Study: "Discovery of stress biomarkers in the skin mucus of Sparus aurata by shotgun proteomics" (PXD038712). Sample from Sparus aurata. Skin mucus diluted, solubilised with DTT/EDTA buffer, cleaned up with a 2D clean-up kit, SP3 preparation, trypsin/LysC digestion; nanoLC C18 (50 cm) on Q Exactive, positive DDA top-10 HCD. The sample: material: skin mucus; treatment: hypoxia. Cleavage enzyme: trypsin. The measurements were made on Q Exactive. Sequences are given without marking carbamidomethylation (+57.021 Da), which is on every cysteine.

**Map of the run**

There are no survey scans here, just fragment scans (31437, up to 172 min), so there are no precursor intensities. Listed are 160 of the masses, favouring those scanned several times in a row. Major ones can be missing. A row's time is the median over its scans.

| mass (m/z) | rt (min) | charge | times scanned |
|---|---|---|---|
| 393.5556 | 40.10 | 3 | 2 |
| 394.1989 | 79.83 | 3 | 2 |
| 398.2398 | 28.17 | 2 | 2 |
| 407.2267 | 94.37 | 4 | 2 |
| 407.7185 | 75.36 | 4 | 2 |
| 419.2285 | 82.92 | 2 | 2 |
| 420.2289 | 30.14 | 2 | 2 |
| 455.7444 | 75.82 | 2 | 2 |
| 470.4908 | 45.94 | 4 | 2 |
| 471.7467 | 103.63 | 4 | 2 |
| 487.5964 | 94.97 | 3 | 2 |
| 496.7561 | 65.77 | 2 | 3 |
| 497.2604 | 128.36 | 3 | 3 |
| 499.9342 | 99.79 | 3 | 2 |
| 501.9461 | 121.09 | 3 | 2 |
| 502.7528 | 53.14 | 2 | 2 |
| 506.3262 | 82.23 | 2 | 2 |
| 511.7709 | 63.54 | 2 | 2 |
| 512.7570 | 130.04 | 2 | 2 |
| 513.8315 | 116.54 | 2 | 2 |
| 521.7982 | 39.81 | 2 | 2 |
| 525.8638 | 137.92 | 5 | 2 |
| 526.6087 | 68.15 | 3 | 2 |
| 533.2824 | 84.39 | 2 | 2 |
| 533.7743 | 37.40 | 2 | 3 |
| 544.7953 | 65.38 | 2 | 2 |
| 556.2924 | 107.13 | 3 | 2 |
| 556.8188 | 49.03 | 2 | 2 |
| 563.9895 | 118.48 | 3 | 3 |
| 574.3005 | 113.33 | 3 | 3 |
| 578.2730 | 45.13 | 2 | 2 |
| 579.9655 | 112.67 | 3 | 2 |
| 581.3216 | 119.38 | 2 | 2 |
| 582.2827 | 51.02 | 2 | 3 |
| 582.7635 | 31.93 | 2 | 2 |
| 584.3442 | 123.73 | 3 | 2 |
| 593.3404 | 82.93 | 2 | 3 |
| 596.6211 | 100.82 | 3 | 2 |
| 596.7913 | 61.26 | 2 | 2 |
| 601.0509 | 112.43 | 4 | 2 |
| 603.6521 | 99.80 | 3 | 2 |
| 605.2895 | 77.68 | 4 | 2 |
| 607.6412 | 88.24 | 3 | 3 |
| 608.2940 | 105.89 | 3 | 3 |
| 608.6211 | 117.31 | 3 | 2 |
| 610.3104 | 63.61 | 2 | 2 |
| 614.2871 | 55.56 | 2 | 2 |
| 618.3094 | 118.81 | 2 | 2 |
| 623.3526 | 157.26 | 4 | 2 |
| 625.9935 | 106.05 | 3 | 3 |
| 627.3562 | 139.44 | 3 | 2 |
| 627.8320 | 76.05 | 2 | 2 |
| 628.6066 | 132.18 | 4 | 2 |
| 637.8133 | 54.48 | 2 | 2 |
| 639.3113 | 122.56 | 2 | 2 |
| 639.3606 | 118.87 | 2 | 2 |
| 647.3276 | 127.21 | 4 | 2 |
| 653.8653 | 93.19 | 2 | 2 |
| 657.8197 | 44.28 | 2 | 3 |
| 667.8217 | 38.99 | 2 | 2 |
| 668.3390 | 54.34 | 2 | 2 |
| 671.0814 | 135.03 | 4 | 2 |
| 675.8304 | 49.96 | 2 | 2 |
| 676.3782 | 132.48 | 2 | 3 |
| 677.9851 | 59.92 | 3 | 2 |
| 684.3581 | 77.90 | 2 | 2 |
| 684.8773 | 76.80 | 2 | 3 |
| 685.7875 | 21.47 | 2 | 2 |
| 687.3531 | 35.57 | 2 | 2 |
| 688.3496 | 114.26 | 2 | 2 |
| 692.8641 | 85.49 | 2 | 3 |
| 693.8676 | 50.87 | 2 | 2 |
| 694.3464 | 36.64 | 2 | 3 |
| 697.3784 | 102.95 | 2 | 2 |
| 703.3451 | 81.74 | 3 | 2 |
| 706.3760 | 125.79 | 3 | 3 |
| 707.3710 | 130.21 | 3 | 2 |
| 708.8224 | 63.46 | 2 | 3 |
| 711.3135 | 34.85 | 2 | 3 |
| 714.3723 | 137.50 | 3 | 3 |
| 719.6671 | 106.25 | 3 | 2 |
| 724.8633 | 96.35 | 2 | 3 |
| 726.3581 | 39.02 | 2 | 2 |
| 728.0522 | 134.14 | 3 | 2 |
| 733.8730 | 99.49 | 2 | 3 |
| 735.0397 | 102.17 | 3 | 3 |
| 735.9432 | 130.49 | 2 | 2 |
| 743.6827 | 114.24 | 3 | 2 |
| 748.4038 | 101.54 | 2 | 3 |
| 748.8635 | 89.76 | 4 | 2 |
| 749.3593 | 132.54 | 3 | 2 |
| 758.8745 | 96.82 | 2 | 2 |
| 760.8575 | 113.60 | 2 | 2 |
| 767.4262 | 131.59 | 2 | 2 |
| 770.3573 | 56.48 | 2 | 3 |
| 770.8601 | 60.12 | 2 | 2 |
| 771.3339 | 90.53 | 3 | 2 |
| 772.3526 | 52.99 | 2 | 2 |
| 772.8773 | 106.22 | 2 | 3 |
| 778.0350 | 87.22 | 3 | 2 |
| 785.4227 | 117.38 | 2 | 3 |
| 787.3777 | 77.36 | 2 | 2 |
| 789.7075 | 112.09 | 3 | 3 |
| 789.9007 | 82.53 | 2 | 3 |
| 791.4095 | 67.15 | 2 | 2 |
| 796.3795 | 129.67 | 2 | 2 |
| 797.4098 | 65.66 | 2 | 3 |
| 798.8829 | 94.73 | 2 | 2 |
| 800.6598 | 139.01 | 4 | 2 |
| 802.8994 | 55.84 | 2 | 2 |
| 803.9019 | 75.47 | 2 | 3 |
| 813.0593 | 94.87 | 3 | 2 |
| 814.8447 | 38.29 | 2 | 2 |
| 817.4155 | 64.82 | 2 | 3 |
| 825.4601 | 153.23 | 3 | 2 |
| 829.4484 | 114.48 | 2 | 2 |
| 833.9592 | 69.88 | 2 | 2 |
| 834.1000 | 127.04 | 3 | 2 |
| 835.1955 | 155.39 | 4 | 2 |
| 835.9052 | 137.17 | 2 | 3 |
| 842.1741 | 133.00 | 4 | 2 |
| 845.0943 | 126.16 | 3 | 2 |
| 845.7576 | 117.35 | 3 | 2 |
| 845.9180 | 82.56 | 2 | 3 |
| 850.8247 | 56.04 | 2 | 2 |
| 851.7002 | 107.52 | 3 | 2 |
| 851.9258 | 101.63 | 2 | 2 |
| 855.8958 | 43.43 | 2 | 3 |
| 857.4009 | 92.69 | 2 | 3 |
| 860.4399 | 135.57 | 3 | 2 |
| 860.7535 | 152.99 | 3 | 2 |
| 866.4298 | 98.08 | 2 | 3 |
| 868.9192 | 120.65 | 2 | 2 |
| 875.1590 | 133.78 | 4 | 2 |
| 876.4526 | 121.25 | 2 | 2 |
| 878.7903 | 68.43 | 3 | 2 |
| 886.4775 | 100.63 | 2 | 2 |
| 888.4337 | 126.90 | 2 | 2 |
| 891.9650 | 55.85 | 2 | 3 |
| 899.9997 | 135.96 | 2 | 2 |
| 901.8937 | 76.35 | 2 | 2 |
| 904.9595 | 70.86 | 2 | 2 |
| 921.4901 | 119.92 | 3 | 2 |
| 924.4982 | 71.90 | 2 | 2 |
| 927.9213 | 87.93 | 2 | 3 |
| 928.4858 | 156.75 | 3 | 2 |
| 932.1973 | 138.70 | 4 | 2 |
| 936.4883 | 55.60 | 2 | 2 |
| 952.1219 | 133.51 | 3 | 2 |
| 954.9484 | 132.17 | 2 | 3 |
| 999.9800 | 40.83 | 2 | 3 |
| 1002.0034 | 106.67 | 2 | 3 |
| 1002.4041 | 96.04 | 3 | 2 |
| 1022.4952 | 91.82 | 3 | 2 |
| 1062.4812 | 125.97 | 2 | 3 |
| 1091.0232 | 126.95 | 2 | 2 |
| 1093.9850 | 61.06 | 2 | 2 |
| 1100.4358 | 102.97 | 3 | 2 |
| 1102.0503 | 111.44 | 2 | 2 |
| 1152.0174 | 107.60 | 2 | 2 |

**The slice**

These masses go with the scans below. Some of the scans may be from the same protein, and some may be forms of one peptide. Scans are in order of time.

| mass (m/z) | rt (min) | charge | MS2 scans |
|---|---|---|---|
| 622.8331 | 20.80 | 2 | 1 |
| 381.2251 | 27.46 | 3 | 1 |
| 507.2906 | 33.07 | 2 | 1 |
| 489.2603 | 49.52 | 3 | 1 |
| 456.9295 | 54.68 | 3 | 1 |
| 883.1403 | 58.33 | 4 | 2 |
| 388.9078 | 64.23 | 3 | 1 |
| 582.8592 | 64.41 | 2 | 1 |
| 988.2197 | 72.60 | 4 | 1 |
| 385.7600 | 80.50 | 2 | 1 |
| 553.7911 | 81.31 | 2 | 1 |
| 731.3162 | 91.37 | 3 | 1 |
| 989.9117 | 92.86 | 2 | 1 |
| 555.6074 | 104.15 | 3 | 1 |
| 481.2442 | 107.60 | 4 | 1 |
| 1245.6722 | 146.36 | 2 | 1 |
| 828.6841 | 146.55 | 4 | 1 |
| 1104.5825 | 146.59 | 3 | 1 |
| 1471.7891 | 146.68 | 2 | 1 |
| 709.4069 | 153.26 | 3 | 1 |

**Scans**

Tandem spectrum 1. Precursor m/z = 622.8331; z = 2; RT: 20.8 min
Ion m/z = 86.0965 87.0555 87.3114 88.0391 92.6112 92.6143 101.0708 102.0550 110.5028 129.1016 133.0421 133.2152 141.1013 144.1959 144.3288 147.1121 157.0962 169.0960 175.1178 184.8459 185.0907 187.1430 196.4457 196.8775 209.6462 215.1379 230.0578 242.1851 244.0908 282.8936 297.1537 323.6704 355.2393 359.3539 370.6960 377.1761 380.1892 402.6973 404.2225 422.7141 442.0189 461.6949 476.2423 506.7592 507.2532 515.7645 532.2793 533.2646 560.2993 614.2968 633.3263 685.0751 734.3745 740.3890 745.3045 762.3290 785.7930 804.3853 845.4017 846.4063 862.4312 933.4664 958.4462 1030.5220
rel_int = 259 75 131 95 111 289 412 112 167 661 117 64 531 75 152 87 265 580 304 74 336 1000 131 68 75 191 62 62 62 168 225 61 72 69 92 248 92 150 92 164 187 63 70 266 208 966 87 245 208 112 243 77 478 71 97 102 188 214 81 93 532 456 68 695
Assignments: 175.1178 (y1+ +R), 404.2225 (y3+ +TQ), 532.2793 (y4+ +Q), 633.3263 (y5+ +T), 734.3745 (y6+ +T), 862.4312 (y7+ +Q), 933.4664 (y8+ +A), 1030.5220 (y9+ +P), 515.7645 (y9++), 215.1379 (b2+ +TL), 845.4017 (y7-NH3+), 422.7141 (y7-H2O++), 506.7592 (y9-H2O++), 507.2532 (y9-NH3++), 187.1430 (a2+), 141.1013 (PA-CO internal), 169.0960 (PA internal), 297.1537 (PAQ internal), 86.0965 (imm L/I), 101.0708 (imm Q)
Peptide: TLPAQTTQTQR (prob. 99%)
Protein: Dedicator of cytokinesis 6 (DOCK6, A0A671V0T5)

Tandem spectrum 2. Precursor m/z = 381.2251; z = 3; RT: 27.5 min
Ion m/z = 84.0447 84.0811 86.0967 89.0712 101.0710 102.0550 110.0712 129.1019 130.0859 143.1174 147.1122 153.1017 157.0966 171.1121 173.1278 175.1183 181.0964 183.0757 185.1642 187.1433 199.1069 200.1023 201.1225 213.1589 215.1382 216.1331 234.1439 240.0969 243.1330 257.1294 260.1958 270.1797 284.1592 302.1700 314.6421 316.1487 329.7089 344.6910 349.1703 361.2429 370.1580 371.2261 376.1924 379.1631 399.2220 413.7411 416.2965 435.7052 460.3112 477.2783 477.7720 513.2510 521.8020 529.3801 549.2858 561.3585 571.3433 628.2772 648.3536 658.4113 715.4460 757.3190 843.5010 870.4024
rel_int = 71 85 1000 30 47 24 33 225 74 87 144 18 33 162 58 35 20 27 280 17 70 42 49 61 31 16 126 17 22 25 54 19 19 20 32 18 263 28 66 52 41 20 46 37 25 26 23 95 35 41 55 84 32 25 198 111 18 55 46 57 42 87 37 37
Assignments: 147.1122 (y1+ +K), 416.2965 (y3+ +LR), 529.3801 (y4+ +L), 715.4460 (y6+ +GE), 843.5010 (y7+ +Q), 521.8020 (y9++ +AQ), 171.1121 (b2+ +VA), 129.1019 (y1-H2O+), 130.0859 (y1-NH3+), 413.7411 (y7-NH3++), 477.2783 (y8-H2O++), 477.7720 (y8-NH3++), 153.1017 (b2-H2O+), 143.1174 (a2+), 84.0447 (imm E-H2O), 84.0811 (imm K-NH3), 86.0967 (imm L/I), 101.0710 (imm Q), 102.0550 (imm E)
Peptide: VAQQGELLRK (prob. 90%)
Protein: Bifunctional glutamate/proline--tRNA ligase (EPRS1, A0A671YUF6)
Probably co-isolated: TPTVTIK, 2+, precursor 380.23. Ions: 199.1069 (b2+), 260.1958 (y2+), 361.2429 (y3+), 399.2220 (b4+), 460.3112 (y4+), 561.3585 (y5+), 658.4113 (y6+)

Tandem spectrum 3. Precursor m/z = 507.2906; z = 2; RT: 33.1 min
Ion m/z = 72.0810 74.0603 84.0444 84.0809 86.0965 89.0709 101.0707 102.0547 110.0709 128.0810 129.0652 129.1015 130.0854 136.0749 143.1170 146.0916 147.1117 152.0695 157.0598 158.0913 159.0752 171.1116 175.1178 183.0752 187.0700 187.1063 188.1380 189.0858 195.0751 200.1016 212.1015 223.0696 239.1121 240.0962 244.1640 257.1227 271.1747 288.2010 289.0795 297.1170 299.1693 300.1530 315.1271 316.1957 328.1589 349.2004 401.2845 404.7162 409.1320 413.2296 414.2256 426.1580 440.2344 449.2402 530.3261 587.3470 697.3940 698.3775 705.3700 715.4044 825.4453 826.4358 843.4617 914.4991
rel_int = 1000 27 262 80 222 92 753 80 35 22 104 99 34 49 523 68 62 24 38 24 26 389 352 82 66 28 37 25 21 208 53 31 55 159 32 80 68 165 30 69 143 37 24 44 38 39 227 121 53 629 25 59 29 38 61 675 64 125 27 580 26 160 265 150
Against scan 2, the neutral mass is about 128.09 Da lighter. Shared peaks include scan 2's b2+. Moved by the same mass: scan 2's y3+ to 288.2010 (y2+ here), y4+ to 401.2845 (y3+ here), y6+ to 587.3470 (y5+ here), y7+ to 715.4044 (y6+ here).
Assignments: 175.1178 (y1+ +R), 288.2010 (y2+ +L), 401.2845 (y3+ +L), 530.3261 (y4+ +E), 587.3470 (y5+ +G), 715.4044 (y6+ +Q), 843.4617 (y7+ +Q), 914.4991 (y8+ +A), 171.1116 (b2+ +VA), 299.1693 (b3+ +Q), 158.0913 (y1-NH3+), 697.3940 (y6-H2O+), 698.3775 (y6-NH3+), 349.2004 (y6-H2O++), 825.4453 (y7-H2O+), 826.4358 (y7-NH3+), 413.2296 (y7-H2O++), 449.2402 (y8-NH3++), 143.1170 (a2+), 271.1747 (a3+), 159.0752 (GE-CO internal), 187.0700 (GE internal), 200.1016 (AQ internal), 257.1227 (QQ internal), 297.1170 (QGE-H2O internal), 300.1530 (GEL internal), 315.1271 (QGE internal), 328.1589 (AQQ internal), 72.0810 (imm V), 84.0444 (imm E-H2O), 86.0965 (imm L/I), 101.0707 (imm Q), 102.0547 (imm E)
Peptide: VAQQGELLR (prob. 99%)
Protein: Bifunctional glutamate/proline--tRNA ligase (EPRS1, A0A671YUF6)

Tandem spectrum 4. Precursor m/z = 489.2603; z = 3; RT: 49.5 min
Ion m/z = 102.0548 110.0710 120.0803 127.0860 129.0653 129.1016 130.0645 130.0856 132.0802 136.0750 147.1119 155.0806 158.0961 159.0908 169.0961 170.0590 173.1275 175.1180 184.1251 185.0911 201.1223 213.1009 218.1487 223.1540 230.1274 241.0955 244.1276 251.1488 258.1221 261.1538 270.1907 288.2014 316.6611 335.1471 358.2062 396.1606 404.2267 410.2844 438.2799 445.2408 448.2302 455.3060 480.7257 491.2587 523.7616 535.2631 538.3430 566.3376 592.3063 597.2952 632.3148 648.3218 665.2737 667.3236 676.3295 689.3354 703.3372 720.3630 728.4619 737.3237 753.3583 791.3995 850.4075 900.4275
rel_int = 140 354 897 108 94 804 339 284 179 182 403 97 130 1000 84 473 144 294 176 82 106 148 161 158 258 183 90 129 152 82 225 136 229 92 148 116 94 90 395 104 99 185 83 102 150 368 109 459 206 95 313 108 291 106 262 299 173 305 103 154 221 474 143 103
Assignments: 147.1119 (y1+ +K), 261.1538 (y2+ +N), 358.2062 (y3+ +P), 445.2408 (y4+ +S), 753.3583 (y8+), 900.4275 (y9+ +F), 270.1907 (b2+ +RL), 184.1251 (b3++ +P), 438.2799 (b4+ +A), 566.3376 (b5+ +Q), 129.1016 (y1-H2O+), 130.0856 (y1-NH3+), 244.1276 (y2-NH3+), 127.0860 (b2-NH3++), 175.1180 (b3-H2O++), 410.2844 (a4+), 538.3430 (a5+), 110.0710 (imm H), 120.0803 (imm F)
Peptide: RLPAQFGGGHSPNK (prob. 99%)
Protein: Osteoclast-stimulating factor 1 (CD2AP, A0A671TZT2)
Probably co-isolated: WAQTSWAK, 2+, precursor 489.25. Ions: 218.1487 (y2+), 258.1221 (b2+), 404.2267 (y3+), 491.2587 (y4+), 592.3063 (y5+), 720.3630 (y6+), 791.3995 (y7+)

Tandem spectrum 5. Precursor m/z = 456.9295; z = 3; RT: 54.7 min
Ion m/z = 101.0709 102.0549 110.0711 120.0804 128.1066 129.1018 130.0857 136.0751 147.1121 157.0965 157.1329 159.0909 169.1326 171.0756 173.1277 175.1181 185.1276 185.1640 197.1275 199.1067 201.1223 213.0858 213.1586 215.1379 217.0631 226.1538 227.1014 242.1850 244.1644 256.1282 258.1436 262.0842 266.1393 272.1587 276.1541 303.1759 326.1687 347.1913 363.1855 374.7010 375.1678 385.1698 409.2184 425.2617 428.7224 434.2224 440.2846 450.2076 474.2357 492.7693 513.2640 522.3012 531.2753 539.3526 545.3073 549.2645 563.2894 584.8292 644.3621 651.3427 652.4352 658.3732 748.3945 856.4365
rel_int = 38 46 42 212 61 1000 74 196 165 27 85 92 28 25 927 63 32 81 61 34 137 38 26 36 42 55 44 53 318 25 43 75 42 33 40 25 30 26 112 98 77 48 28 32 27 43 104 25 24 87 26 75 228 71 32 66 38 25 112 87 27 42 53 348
Assignments: 147.1121 (y1+ +K), 276.1541 (y2+ +E), 347.1913 (y3+ +A), 434.2224 (y4+ +S), 531.2753 (y5+ +P), 266.1393 (y5++), 644.3621 (y6+ +I), 856.4365 (y8+ +PD), 428.7224 (y8++), 492.7693 (y9++ +K), 584.8292 (y11++ +AL), 201.1223 (b2+ +SI), 272.1587 (b3+ +A), 129.1018 (y1-H2O+), 130.0857 (y1-NH3+), 258.1436 (y2-H2O+), 513.2640 (y5-H2O+), 173.1277 (a2+), 244.1644 (a3+), 157.1329 (IA-CO internal), 185.1276 (IA internal), 213.0858 (PD internal), 226.1538 (KP internal), 242.1850 (LK internal), 256.1282 (PSA internal), 326.1687 (PDI internal), 385.1698 (PSAE internal), 102.0549 (imm E)
Peptide: SIALKPDIPSAEK (prob. 99%)
Protein: Osteoclast-stimulating factor 1 (CD2AP, A0A671TZT2)

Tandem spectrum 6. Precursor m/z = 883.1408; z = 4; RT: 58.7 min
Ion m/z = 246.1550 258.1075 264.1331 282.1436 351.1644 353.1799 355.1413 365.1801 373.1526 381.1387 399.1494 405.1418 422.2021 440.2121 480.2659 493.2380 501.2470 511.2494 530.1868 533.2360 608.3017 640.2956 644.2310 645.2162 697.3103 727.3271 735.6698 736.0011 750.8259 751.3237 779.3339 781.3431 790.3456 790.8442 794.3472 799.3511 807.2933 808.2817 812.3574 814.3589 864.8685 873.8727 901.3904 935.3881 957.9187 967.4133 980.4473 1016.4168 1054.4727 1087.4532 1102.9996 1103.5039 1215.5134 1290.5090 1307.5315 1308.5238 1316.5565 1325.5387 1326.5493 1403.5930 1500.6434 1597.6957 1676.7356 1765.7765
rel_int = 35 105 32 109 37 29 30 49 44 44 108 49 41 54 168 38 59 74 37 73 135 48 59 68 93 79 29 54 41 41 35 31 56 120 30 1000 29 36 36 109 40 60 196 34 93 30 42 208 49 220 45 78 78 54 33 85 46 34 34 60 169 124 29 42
Assignments: 246.1550 (y2+ +AR), 480.2659 (y4+ +PH), 640.2956 (y5+ +C), 727.3271 (y6+ +S), 814.3589 (y7+ +S), 901.3904 (y8+ +S), 1016.4168 (y9+ +D), 1087.4532 (y10+ +A), 1215.5134 (y11+ +Q), 1316.5565 (y12+ +T), 1403.5930 (y13+ +S), 1500.6434 (y14+ +P), 750.8259 (y14++), 1597.6957 (y15+ +P), 799.3511 (y15++), 533.2360 (y15+++), 1765.7765 (y17+ +PA), 1054.4727 (y21++), 1102.9996 (y22++ +P), 735.6698 (y22+++), 258.1075 (b2+ +QE), 1325.5387 (b12+), 790.3456 (y15-H2O++), 790.8442 (y15-NH3++), 399.1494 (b4-NH3+), 530.1868 (b5-NH3+), 644.2310 (b6-H2O+), 645.2162 (b6-NH3+), 807.2933 (b7-H2O+), 808.2817 (b7-NH3+), 935.3881 (b8-H2O+), 1307.5315 (b12-H2O+), 1308.5238 (b12-NH3+), 751.3237 (b14-H2O++), 873.8727 (b17-H2O++), 957.9187 (b19-H2O++), 264.1331 (SPP-H2O internal), 282.1436 (SPP internal), 353.1799 (APPS internal), 373.1526 (PGMS internal), 405.1418 (TGMD internal), 440.2121 (PPSSA internal), 511.2494 (PPSTQ internal), 736.0011 (y22+++ isotope), 1103.5039 (y22++ isotope), 1326.5493 (b12+ isotope)
Peptide: QETGMDYKPGMSPPSSAPAPPSTQADSSSCPHAR (prob. 99%)
Protein: Bifunctional glutamate/proline--tRNA ligase (EPRS1, A0A671YUF6)

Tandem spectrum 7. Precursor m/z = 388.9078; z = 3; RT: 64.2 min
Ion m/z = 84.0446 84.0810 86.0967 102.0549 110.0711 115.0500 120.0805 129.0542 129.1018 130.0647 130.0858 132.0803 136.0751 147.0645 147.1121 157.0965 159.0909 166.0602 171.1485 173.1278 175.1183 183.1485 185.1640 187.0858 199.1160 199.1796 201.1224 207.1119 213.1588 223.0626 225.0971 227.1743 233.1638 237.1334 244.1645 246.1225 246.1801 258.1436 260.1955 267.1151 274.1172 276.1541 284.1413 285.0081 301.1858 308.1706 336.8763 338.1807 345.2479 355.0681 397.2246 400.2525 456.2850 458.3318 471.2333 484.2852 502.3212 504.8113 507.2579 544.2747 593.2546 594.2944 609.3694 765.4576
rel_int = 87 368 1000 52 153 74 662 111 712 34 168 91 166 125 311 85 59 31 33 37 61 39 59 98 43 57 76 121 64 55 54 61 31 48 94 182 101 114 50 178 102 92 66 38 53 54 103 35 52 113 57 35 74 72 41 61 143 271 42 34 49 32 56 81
Assignments: 147.1121 (y1+ +K), 244.1645 (y2+ +P), 301.1858 (y3+ +G), 400.2525 (y4+ +V), 456.2850 (y8++), 504.8113 (y9++ +P), 336.8763 (y9+++), 157.0965 (b2+ +GV), 765.4576 (b7+), 130.0858 (y1-NH3+), 129.1018 (a2+), 609.3694 (PIRLE internal), 84.0446 (imm E-H2O), 84.0810 (imm K-NH3), 86.0967 (imm L/I), 102.0549 (imm E)
Peptide: GVPIRLEVGPK (prob. 99%)
Protein: Bifunctional glutamate/proline--tRNA ligase (EPRS1, A0A671YUF6)

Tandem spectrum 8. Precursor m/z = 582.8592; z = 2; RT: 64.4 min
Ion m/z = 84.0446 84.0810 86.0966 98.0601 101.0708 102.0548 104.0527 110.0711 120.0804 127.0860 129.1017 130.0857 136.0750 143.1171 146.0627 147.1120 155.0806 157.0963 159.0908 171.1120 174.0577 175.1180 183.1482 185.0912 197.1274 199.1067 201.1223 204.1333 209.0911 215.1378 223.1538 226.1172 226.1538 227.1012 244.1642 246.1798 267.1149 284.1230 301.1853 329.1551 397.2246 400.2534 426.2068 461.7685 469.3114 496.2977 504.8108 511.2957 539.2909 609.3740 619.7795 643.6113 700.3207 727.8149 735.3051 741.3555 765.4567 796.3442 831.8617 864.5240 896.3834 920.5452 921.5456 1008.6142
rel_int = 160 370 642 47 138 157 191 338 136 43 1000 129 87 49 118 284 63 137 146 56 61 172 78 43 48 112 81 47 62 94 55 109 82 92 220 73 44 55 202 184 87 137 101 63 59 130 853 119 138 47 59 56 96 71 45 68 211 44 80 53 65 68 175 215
Same neutral mass as scan 7, in a different charge state and at about the same time. The peaks in common include that scan's b2+, b7+, y1+, y2+, y3+, y4+ and y9++.
Assignments: 147.1120 (y1+ +K), 244.1642 (y2+ +P), 301.1853 (y3+ +G), 400.2534 (y4+ +V), 1008.6142 (y9+), 504.8108 (y9++), 157.0963 (b2+ +GV), 765.4567 (b7+), 864.5240 (b8+ +V), 921.5456 (b9+ +G), 130.0857 (y1-NH3+), 496.2977 (y9-NH3++), 129.1017 (a2+), 226.1538 (a3+), 127.0860 (GP-CO internal), 155.0806 (GP internal), 197.1274 (VP internal), 84.0446 (imm E-H2O), 84.0810 (imm K-NH3), 86.0966 (imm L/I), 102.0548 (imm E)
Peptide: GVPIRLEVGPK (prob. 99%)
Protein: Bifunctional glutamate/proline--tRNA ligase (EPRS1, A0A671YUF6)
Probably co-isolated: RGDPIPEGWGCDAQGK, 3+, precursor 581.60. Ions: 204.1333 (y2+), 329.1551 (b3+), 426.2068 (b4+), 539.2909 (b5+), 735.3051 (y7+)

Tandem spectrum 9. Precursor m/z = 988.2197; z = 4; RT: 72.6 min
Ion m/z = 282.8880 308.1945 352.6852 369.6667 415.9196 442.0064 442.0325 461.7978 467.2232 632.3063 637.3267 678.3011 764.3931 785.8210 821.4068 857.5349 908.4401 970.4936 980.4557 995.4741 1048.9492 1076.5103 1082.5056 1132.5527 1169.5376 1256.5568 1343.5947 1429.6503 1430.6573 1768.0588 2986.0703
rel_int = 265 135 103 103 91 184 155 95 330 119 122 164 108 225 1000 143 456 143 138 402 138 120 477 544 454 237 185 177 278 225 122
Assignments: 467.2232 (y3+ +YER), 637.3267 (y5+ +GL), 821.4068 (y7+ +PS), 908.4401 (y8+ +S), 995.4741 (y9+ +S), 1082.5056 (y10+ +S), 1169.5376 (y11+ +S), 1256.5568 (y12+ +S), 1343.5947 (y13+ +S), 678.3011 (b6+), 1132.5527 (b11+), 308.1945 (PPI internal)
Peptide: LTGQDYKPGTAPPISSSSAPSTTTSSSSSSSSSPSGLYER (prob. 90%)
Protein: Bifunctional glutamate/proline--tRNA ligase (EPRS1, A0A671YUF6)

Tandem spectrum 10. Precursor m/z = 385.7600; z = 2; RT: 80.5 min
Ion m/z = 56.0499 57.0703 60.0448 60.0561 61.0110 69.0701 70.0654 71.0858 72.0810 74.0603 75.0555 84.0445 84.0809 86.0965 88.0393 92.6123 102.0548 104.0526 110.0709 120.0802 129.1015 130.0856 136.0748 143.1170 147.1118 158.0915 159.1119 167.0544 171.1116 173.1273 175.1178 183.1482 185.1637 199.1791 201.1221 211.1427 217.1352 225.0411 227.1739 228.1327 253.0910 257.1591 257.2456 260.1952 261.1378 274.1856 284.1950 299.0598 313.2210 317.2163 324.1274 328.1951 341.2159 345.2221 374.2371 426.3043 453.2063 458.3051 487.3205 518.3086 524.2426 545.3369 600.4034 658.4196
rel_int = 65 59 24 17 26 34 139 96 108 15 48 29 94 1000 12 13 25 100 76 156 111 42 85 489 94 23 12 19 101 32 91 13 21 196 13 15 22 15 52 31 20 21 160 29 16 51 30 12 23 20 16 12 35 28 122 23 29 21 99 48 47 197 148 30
Assignments: 147.1118 (y1+ +K), 260.1952 (y2+ +L), 317.2163 (y3+ +G), 374.2371 (y4+ +G), 487.3205 (y5+ +L), 600.4034 (y6+ +L), 171.1116 (b2+ +GI), 284.1950 (b3+ +L), 129.1015 (y1-H2O+), 130.0856 (y1-NH3+), 143.1170 (a2+), 199.1791 (IL-CO internal), 227.1739 (IL internal), 228.1327 (LGG internal), 341.2159 (LLGG internal), 84.0809 (imm K-NH3), 86.0965 (imm L/I)
Peptide: GILLGGLK (prob. 99%)
Protein: Transcobalamin-1-like (LOC115567581, A0A671V0K5)

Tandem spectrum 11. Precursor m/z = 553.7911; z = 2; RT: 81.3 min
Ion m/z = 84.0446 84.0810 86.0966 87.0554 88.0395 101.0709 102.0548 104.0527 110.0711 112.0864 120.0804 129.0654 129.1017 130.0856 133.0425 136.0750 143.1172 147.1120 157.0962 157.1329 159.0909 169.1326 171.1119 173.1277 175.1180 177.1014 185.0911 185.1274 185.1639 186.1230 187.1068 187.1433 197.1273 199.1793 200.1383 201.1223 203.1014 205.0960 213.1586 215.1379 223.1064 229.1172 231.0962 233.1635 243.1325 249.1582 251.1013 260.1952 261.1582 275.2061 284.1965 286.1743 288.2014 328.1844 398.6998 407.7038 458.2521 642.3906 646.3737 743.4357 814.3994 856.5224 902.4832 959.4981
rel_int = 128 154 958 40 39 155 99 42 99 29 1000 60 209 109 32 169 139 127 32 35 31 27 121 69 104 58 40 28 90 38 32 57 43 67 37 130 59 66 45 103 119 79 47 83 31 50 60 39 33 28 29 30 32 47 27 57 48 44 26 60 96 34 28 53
Assignments: 147.1120 (y1+ +K), 260.1952 (y2+ +I), 902.4832 (y8+), 959.4981 (y9+ +G), 205.0960 (b2+ +FG), 129.1017 (y1-H2O+), 130.0856 (y1-NH3+), 177.1014 (a2+), 143.1172 (AV-CO internal), 171.1119 (AV internal), 201.1223 (VE-CO internal), 215.1379 (EI-CO internal), 229.1172 (VE internal), 243.1325 (EI internal), 84.0446 (imm E-H2O), 84.0810 (imm K-NH3), 86.0966 (imm L/I), 88.0395 (imm D), 102.0548 (imm E), 120.0804 (imm F)
Peptide: FGDDAVEIIK (prob. 90%)
Protein: Dedicator of cytokinesis 6 (DOCK6, A0A671V0T5)

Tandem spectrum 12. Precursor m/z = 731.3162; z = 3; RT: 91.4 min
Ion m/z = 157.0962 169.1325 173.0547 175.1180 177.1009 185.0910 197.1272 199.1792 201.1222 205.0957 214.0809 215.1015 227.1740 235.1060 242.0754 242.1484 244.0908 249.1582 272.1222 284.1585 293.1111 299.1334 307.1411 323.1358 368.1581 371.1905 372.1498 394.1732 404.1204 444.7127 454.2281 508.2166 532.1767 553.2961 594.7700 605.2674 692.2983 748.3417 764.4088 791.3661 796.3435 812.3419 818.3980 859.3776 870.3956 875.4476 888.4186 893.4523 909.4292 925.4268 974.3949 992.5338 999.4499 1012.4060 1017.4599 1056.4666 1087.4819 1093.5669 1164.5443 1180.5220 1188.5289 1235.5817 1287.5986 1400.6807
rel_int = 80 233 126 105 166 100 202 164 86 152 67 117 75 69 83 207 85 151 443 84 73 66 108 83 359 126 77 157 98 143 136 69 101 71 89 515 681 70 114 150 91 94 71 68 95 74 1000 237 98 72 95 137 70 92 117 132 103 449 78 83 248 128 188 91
Assignments: 307.1411 (y2+ +CK), 394.1732 (y3+ +S), 508.2166 (y4+ +N), 605.2674 (y5+ +P), 692.2983 (y6+ +S), 791.3661 (y7+ +V), 888.4186 (y8+ +P), 444.7127 (y8++), 1017.4599 (y9+ +E), 1180.5220 (y10+ +Y), 205.0957 (b2+ +GF), 368.1581 (b3+ +Y), 1012.4060 (b8+), 999.4499 (y9-H2O+), 177.1009 (a2+), 284.1585 (PVS internal), 299.1334 (SPN internal), 372.1498 (DQQ internal), 404.1204 (CDQ internal), 532.1767 (CDQQ internal)
Peptide: GFYICDQQYEPVSPNSCK (prob. 99%)
Protein: Bifunctional glutamate/proline--tRNA ligase (EPRS1, A0A671YUF6)

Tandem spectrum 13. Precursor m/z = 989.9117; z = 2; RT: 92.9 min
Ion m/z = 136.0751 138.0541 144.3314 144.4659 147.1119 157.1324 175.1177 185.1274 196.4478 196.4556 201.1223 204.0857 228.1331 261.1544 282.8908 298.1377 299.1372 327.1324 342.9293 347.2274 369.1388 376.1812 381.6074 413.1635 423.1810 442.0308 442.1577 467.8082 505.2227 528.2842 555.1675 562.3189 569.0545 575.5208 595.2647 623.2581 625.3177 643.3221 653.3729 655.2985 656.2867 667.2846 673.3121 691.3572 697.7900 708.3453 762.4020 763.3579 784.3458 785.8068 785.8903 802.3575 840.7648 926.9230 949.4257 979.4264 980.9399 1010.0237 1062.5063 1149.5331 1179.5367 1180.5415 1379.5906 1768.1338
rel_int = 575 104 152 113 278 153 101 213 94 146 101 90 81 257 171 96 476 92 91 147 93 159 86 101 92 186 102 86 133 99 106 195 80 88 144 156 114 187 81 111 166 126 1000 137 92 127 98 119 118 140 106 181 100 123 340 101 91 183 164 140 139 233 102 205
Assignments: 147.1119 (y1+ +K), 261.1544 (y2+ +N), 376.1812 (y3+ +D), 505.2227 (y4+ +E), 673.3121 (y6+ +PA), 802.3575 (y7+ +E), 949.4257 (y8+ +F), 1062.5063 (y9+ +I), 1149.5331 (y10+ +S), 1379.5906 (y12+ +DD), 327.1324 (b2+ +YY), 442.1577 (b3+ +D), 655.2985 (y6-H2O+), 656.2867 (y6-NH3+), 784.3458 (y7-H2O+), 299.1372 (a2+), 201.1223 (SI internal), 298.1377 (EPA internal), 413.1635 (PAED internal), 136.0751 (imm Y)
Peptide: YYDGTDDSIFEPAEDNK (prob. 99%)
Protein: Adenosine deaminase RNA specific (adar, A0A671WCS5)

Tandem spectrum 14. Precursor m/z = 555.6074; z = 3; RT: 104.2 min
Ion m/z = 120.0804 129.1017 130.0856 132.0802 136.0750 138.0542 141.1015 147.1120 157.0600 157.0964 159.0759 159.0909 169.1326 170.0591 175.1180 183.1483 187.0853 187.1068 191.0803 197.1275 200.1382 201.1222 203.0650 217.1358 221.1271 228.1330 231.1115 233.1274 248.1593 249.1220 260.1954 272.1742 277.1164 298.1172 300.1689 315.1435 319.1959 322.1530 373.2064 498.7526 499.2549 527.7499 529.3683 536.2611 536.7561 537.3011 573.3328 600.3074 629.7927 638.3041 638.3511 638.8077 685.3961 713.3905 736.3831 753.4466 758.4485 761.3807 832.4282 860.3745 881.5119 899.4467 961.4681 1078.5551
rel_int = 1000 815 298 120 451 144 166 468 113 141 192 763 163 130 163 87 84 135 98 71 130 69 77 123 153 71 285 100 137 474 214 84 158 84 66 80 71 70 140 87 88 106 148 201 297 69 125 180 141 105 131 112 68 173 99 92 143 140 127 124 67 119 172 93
Assignments: 147.1120 (y1+ +K), 248.1593 (y2+ +T), 319.1959 (y3+ +A), 537.3011 (y5+ +AF), 638.3511 (y6+ +T), 832.4282 (y8+ +GH), 961.4681 (y9+ +E), 638.3041 (y11++ +WQ), 277.1164 (b2+ +EF), 129.1017 (y1-H2O+), 130.0856 (y1-NH3+), 536.2611 (y10-H2O++), 536.7561 (y10-NH3++), 629.7927 (y11-NH3++), 249.1220 (a2+), 272.1742 (LW-CO internal), 300.1689 (LW internal), 315.1435 (WQ internal), 120.0804 (imm F), 159.0909 (imm W), 638.8077 (y11++ isotope)
Peptide: EFLWQEGHTAFATK (prob. 99%)
Protein: Bifunctional glutamate/proline--tRNA ligase (EPRS1, A0A671YUF6)

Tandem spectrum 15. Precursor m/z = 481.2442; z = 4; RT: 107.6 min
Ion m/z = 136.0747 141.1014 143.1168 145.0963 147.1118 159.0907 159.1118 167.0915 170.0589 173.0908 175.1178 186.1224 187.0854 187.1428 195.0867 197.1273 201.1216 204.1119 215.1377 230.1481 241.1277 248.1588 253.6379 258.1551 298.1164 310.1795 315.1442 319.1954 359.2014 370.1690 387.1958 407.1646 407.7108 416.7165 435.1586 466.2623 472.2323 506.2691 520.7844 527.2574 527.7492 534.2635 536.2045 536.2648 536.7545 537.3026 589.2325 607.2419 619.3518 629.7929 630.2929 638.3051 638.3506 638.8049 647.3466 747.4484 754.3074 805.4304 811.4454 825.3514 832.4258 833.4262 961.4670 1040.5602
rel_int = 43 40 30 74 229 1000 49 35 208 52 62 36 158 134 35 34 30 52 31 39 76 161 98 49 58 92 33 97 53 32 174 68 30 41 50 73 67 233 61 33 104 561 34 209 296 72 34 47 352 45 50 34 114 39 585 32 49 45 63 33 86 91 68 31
Relative to scan 14, this peptide measures about 257.15 Da heavier. Shared peaks include that scan's y1+, y2+, y3+, y5+, y6+, y8+, y9+ and y11++. Moved by the same mass: scan 14's b2+ to 534.2635 (b4+ here).
Assignments: 147.1118 (y1+ +K), 248.1588 (y2+ +T), 319.1954 (y3+ +A), 466.2623 (y4+ +F), 537.3026 (y5+ +A), 638.3506 (y6+ +T), 832.4258 (y8+ +GH), 416.7165 (y8++), 961.4670 (y9+ +E), 638.3051 (y11++ +WQ), 258.1551 (b2+ +TR), 387.1958 (b3+ +E), 534.2635 (b4+ +F), 647.3466 (b5+ +L), 833.4262 (b6+ +W), 230.1481 (y2-H2O+), 407.7108 (y8-H2O++), 472.2323 (y9-H2O++), 536.2648 (y10-H2O++), 629.7929 (y11-NH3++), 241.1277 (b2-NH3+), 370.1690 (b3-NH3+), 359.2014 (a3+), 506.2691 (a4+), 619.3518 (a5+), 805.4304 (a6+), 145.0963 (TA-CO internal), 167.0915 (GH-CO internal), 173.0908 (TA internal), 195.0867 (GH internal), 315.1442 (WQ internal), 159.0907 (imm W), 630.2929 (y11-NH3++ isotope), 638.8049 (y11++ isotope)
Peptide: TREFLWQEGHTAFATK (prob. 99%)
Protein: Bifunctional glutamate/proline--tRNA ligase (EPRS1, A0A671YUF6)

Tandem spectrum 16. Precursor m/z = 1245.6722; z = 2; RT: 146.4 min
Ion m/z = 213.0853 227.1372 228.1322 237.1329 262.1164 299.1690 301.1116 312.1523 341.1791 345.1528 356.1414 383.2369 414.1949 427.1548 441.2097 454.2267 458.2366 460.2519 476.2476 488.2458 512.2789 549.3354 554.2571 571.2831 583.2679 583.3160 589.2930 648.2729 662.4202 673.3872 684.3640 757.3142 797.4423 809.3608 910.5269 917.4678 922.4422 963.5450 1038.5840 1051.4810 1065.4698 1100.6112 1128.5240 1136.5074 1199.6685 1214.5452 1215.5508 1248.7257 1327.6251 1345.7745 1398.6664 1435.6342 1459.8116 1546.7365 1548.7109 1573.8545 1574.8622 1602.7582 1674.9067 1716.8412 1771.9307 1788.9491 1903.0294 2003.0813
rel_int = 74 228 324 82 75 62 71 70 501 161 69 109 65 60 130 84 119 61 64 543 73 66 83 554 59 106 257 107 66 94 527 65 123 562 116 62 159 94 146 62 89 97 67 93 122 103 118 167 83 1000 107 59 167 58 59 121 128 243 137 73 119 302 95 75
Assignments: 383.2369 (y3+ +HVK), 512.2789 (y4+ +E), 583.3160 (y5+ +A), 684.3640 (y6+ +T), 797.4423 (y7+ +L), 910.5269 (y8+ +L), 1038.5840 (y10+ +GA), 1248.7257 (y12+ +PL), 1345.7745 (y13+ +P), 673.3872 (y13++), 1459.8116 (y14+ +N), 1573.8545 (y15+ +N), 1674.9067 (y16+ +T), 1788.9491 (y17+ +N), 2003.0813 (y19+ +TI), 227.1372 (b2+ +(+42.01)-AL), 341.1791 (b3+ +N), 488.2458 (b4+ +F), 589.2930 (b5+ +T), 917.4678 (b8+ +INT), 963.5450 (y9-H2O+), 1771.9307 (y17-NH3+), 571.2831 (b5-H2O+), 1128.5240 (b10-NH3+), 460.2519 (a4+), 228.1322 (LN internal), 237.1329 (HV internal), 262.1164 (NF internal), 476.2476 (LNFT internal), 549.3354 (PPLGAL internal), 1574.8622 (y15+ isotope)
Peptide: (+42.01)-ALNFTINTNNPPLGALLTAEHVK (prob. 99%)
Protein: Bifunctional glutamate/proline--tRNA ligase (EPRS1, A0A671YUF6)

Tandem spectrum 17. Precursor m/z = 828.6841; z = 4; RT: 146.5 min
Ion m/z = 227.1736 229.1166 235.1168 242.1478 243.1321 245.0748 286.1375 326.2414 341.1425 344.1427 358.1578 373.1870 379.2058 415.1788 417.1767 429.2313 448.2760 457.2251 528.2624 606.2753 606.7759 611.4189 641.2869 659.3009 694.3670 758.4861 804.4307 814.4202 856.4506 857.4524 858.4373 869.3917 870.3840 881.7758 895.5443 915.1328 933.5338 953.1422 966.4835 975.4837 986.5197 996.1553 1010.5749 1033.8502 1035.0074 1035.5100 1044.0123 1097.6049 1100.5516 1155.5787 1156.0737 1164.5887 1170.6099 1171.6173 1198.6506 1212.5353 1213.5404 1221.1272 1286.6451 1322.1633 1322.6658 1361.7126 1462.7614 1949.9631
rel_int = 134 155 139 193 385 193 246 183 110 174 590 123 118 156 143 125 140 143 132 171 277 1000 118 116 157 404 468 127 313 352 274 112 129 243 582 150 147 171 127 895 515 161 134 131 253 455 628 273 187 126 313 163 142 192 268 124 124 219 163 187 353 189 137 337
Assignments: 611.4189 (y5+), 758.4861 (y6+ +F), 895.5443 (y7+ +H), 448.2760 (y7++), 1010.5749 (y8+ +D), 1097.6049 (y9+ +S), 1198.6506 (y10+ +T), 1361.7126 (y11+ +Y), 1462.7614 (y12+ +T), 1949.9631 (y16+), 975.4837 (y16++), 1044.0123 (y17++ +H), 1100.5516 (y18++ +I), 1164.5887 (y19++ +Q), 1221.1272 (y20++ +L), 814.4202 (y20+++), 1286.6451 (y21++ +M), 1322.1633 (y22++ +A), 881.7758 (y22+++), 953.1422 (y24+++ +DV), 996.1553 (y25+++ +E), 1033.8502 (y26+++ +L), 326.2414 (b3+ +VIL), 966.4835 (y16-H2O++), 1035.0074 (y17-H2O++), 1155.5787 (y19-H2O++), 1156.0737 (y19-NH3++), 227.1736 (IL internal), 235.1168 (HP internal), 242.1478 (LQ internal), 243.1321 (LE internal), 245.0748 (ED internal), 286.1375 (DVA internal), 341.1425 (PDQ internal), 344.1427 (EDV internal), 358.1578 (LED internal), 373.1870 (MLQ internal), 379.2058 (QIH internal), 415.1788 (EDVA internal), 417.1767 (DVAM internal), 457.2251 (LEDV internal), 1035.5100 (y17-H2O++ isotope), 1322.6658 (y22++ isotope)
Peptide: VILEDVAMLQIHPDQFTYTSDHFPIIIR (prob. 99%)
Protein: Bifunctional glutamate/proline--tRNA ligase (EPRS1, A0A671YUF6)

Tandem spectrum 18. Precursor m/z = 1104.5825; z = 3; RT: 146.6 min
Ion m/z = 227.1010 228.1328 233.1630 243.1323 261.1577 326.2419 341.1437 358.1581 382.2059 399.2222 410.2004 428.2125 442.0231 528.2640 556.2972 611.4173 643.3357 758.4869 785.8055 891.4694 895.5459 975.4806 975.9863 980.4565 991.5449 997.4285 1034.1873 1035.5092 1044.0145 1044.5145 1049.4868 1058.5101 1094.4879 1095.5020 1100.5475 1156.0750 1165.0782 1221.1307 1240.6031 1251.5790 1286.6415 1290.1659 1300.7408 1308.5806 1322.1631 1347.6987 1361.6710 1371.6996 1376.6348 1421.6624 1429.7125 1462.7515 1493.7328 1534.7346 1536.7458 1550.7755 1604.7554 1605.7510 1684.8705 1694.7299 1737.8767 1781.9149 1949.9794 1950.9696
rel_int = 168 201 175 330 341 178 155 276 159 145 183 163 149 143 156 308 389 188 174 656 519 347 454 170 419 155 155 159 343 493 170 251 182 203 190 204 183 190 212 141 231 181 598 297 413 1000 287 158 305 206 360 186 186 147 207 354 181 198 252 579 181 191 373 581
Same neutral mass as scan 17, in a different charge state and at about the same time. Recurring here: that scan's y12+, y16+, y16++, y17++, y18++, y20++, y21++ and y22++.
Assignments: 611.4173 (y5+), 758.4869 (y6+ +F), 895.5459 (y7+ +H), 1462.7515 (y12+), 1737.8767 (y14+ +QF), 1949.9794 (y16+ +PD), 975.4806 (y16++), 1044.0145 (y17++ +H), 1100.5475 (y18++ +I), 1221.1307 (y20++ +LQ), 1286.6415 (y21++ +M), 1322.1631 (y22++ +A), 1371.6996 (y23++ +V), 1493.7328 (y25++ +ED), 326.2419 (b3+ +VIL), 1950.9696 (b17+), 975.9863 (b17++), 1035.5092 (y17-NH3++), 1156.0750 (y19-NH3++), 1684.8705 (b15-H2O+), 341.1437 (PDQ internal), 358.1581 (LED internal), 1044.5145 (y17++ isotope)
Peptide: VILEDVAMLQIHPDQFTYTSDHFPIIIR (prob. 90%)
Protein: Bifunctional glutamate/proline--tRNA ligase (EPRS1, A0A671YUF6)

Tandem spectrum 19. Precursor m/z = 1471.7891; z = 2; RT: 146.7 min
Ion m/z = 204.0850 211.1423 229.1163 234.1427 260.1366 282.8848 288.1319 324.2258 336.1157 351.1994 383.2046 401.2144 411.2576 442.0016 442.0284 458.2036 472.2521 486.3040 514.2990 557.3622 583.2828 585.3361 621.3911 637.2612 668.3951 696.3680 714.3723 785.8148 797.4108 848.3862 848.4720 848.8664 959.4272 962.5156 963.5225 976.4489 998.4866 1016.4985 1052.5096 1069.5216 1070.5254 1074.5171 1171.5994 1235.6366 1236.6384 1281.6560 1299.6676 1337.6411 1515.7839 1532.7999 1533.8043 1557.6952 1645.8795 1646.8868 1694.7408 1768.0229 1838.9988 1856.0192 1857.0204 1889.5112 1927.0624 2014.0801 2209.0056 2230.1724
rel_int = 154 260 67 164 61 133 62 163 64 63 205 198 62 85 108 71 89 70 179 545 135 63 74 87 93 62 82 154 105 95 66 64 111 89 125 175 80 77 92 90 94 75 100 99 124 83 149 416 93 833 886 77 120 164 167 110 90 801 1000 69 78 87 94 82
Assignments: 234.1427 (y2+ +SK), 557.3622 (y5+ +PLI), 848.4720 (y7+ +YQ), 962.5156 (y8+ +N), 1235.6366 (y10+ +CI), 1532.7999 (y13+ +PTV), 1645.8795 (y14+ +L), 1856.0192 (y16+ +PL), 1927.0624 (y17+ +A), 2014.0801 (y18+ +S), 401.2144 (b3+ +ITW), 514.2990 (b4+ +L), 585.3361 (b5+ +A), 714.3723 (b6+ +E), 1016.4985 (b9+ +TNS), 668.3951 (y6-NH3+), 1515.7839 (y13-NH3+), 1838.9988 (y16-NH3+), 383.2046 (b3-H2O+), 696.3680 (b6-H2O+), 797.4108 (b7-H2O+), 998.4866 (b9-H2O+), 1069.5216 (b10-H2O+), 486.3040 (a4+), 211.1423 (PL internal), 260.1366 (TW-CO internal), 288.1319 (TW internal), 324.2258 (PLL internal), 411.2576 (LPTV internal), 458.2036 (PTVC internal), 472.2521 (TWLA internal), 621.3911 (PLLPTV internal), 1070.5254 (b10-H2O+ isotope), 1236.6384 (y10+ isotope), 1533.8043 (y13+ isotope), 1646.8868 (y14+ isotope), 1857.0204 (y16+ isotope)
Peptide: ITWLAETNSAPLLPTVCINYQPLISK (prob. 99%)
Protein: Bifunctional glutamate/proline--tRNA ligase (EPRS1, A0A671YUF6)

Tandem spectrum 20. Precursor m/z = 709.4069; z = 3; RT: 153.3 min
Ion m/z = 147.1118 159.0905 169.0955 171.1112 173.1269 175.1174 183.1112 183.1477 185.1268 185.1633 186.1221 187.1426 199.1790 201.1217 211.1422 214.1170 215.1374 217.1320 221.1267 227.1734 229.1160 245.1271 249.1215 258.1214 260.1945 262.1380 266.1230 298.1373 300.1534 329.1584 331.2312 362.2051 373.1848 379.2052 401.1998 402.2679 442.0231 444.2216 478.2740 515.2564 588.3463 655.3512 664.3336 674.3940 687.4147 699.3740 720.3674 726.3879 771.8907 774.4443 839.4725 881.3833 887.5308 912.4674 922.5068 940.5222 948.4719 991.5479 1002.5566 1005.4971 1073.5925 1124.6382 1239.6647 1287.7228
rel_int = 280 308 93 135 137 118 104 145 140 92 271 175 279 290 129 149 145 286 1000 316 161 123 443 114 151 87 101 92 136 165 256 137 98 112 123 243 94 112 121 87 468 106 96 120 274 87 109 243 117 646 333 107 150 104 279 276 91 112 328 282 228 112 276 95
Assignments: 147.1118 (y1+ +K), 260.1945 (y2+ +L), 331.2312 (y3+ +A), 402.2679 (y4+ +A), 588.3463 (y5+ +W), 687.4147 (y6+ +V), 774.4443 (y7+ +S), 887.5308 (y8+ +L), 1002.5566 (y9+ +D), 1073.5925 (y10+ +A), 1287.7228 (y12+ +TL), 249.1215 (b2+ +TF), 362.2051 (b3+ +L), 655.3512 (b6+ +VGH), 726.3879 (b7+ +A), 839.4725 (b8+ +I), 940.5222 (b9+ +T), 1124.6382 (b11+ +LA), 1239.6647 (b12+ +D), 922.5068 (b9-H2O+), 221.1267 (a2+), 173.1269 (LS-CO internal), 183.1112 (LS-H2O internal), 185.1268 (AI internal), 187.1426 (IT-CO internal), 201.1217 (LS internal), 215.1374 (IT internal), 229.1160 (DL internal), 258.1214 (WA internal), 266.1230 (GHA internal), 300.1534 (LAD internal), 329.1584 (WAA internal), 373.1848 (SVW internal), 379.2052 (GHAI internal), 401.1998 (TLAD internal), 444.2216 (SVWA internal), 159.0905 (imm W)
Peptide: TFLVGHAITLADLSVWAALK (prob. 99%)
Protein: Bifunctional glutamate/proline--tRNA ligase (EPRS1, A0A671YUF6)

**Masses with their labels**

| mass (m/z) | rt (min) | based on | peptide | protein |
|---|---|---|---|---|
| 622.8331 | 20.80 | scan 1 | TLPAQTTQTQR | DOCK6 |
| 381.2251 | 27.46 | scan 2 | VAQQGELLRK | EPRS1 |
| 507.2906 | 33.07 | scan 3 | VAQQGELLR | EPRS1 |
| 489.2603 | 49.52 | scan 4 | RLPAQFGGGHSPNK | CD2AP |
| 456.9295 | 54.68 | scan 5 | SIALKPDIPSAEK | CD2AP |
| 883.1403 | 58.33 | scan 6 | QETGMDYKPGMSPPSSAPAPPSTQADSSSCPHAR | EPRS1 |
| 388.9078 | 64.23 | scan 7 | GVPIRLEVGPK | EPRS1 |
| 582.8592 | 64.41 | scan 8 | GVPIRLEVGPK | EPRS1 |
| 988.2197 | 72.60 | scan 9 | LTGQDYKPGTAPPISSSSAPSTTTSSSSSSSSSPSGLYER | EPRS1 |
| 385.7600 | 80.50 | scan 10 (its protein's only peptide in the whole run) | GILLGGLK | Transcobalamin-1-like (A0A671V0K5) (rests on one peptide) |
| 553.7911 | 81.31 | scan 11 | FGDDAVEIIK | DOCK6 |
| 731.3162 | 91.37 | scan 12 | GFYICDQQYEPVSPNSCK | EPRS1 |
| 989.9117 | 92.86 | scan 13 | YYDGTDDSIFEPAEDNK | adar |
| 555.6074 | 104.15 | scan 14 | EFLWQEGHTAFATK | EPRS1 |
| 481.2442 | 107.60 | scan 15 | TREFLWQEGHTAFATK | EPRS1 |
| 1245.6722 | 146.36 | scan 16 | (+42.01)-ALNFTINTNNPPLGALLTAEHVK | EPRS1 |
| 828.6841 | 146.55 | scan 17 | VILEDVAMLQIHPDQFTYTSDHFPIIIR | EPRS1 |
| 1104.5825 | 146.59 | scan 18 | VILEDVAMLQIHPDQFTYTSDHFPIIIR | EPRS1 |
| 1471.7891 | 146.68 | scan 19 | ITWLAETNSAPLLPTVCINYQPLISK | EPRS1 |
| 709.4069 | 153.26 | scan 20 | TFLVGHAITLADLSVWAALK | EPRS1 |

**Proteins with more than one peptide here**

- Scans 1 and 11: 2 peptides of Dedicator of cytokinesis 6 (DOCK6, A0A671V0T5). These scans cover residues 1851-1860 and 2088-2098 of its 2098 residues.
- Scans 2, 3, 6, 7, 8, 9, 12, 14, 15, 16, 17, 18, 19 and 20: 12 peptides of Bifunctional glutamate/proline--tRNA ligase (EPRS1, A0A671YUF6). These scans cover residues 2-24, 109-128, 249-276, 612-637, 681-698, 802-845, 873-912, 1327-1342 and 1525-1535 of its 1675 residues.
- Scans 4 and 5: 2 peptides of Osteoclast-stimulating factor 1 (CD2AP, A0A671TZT2). These scans cover residues 371-383 and 503-516 of its 650 residues.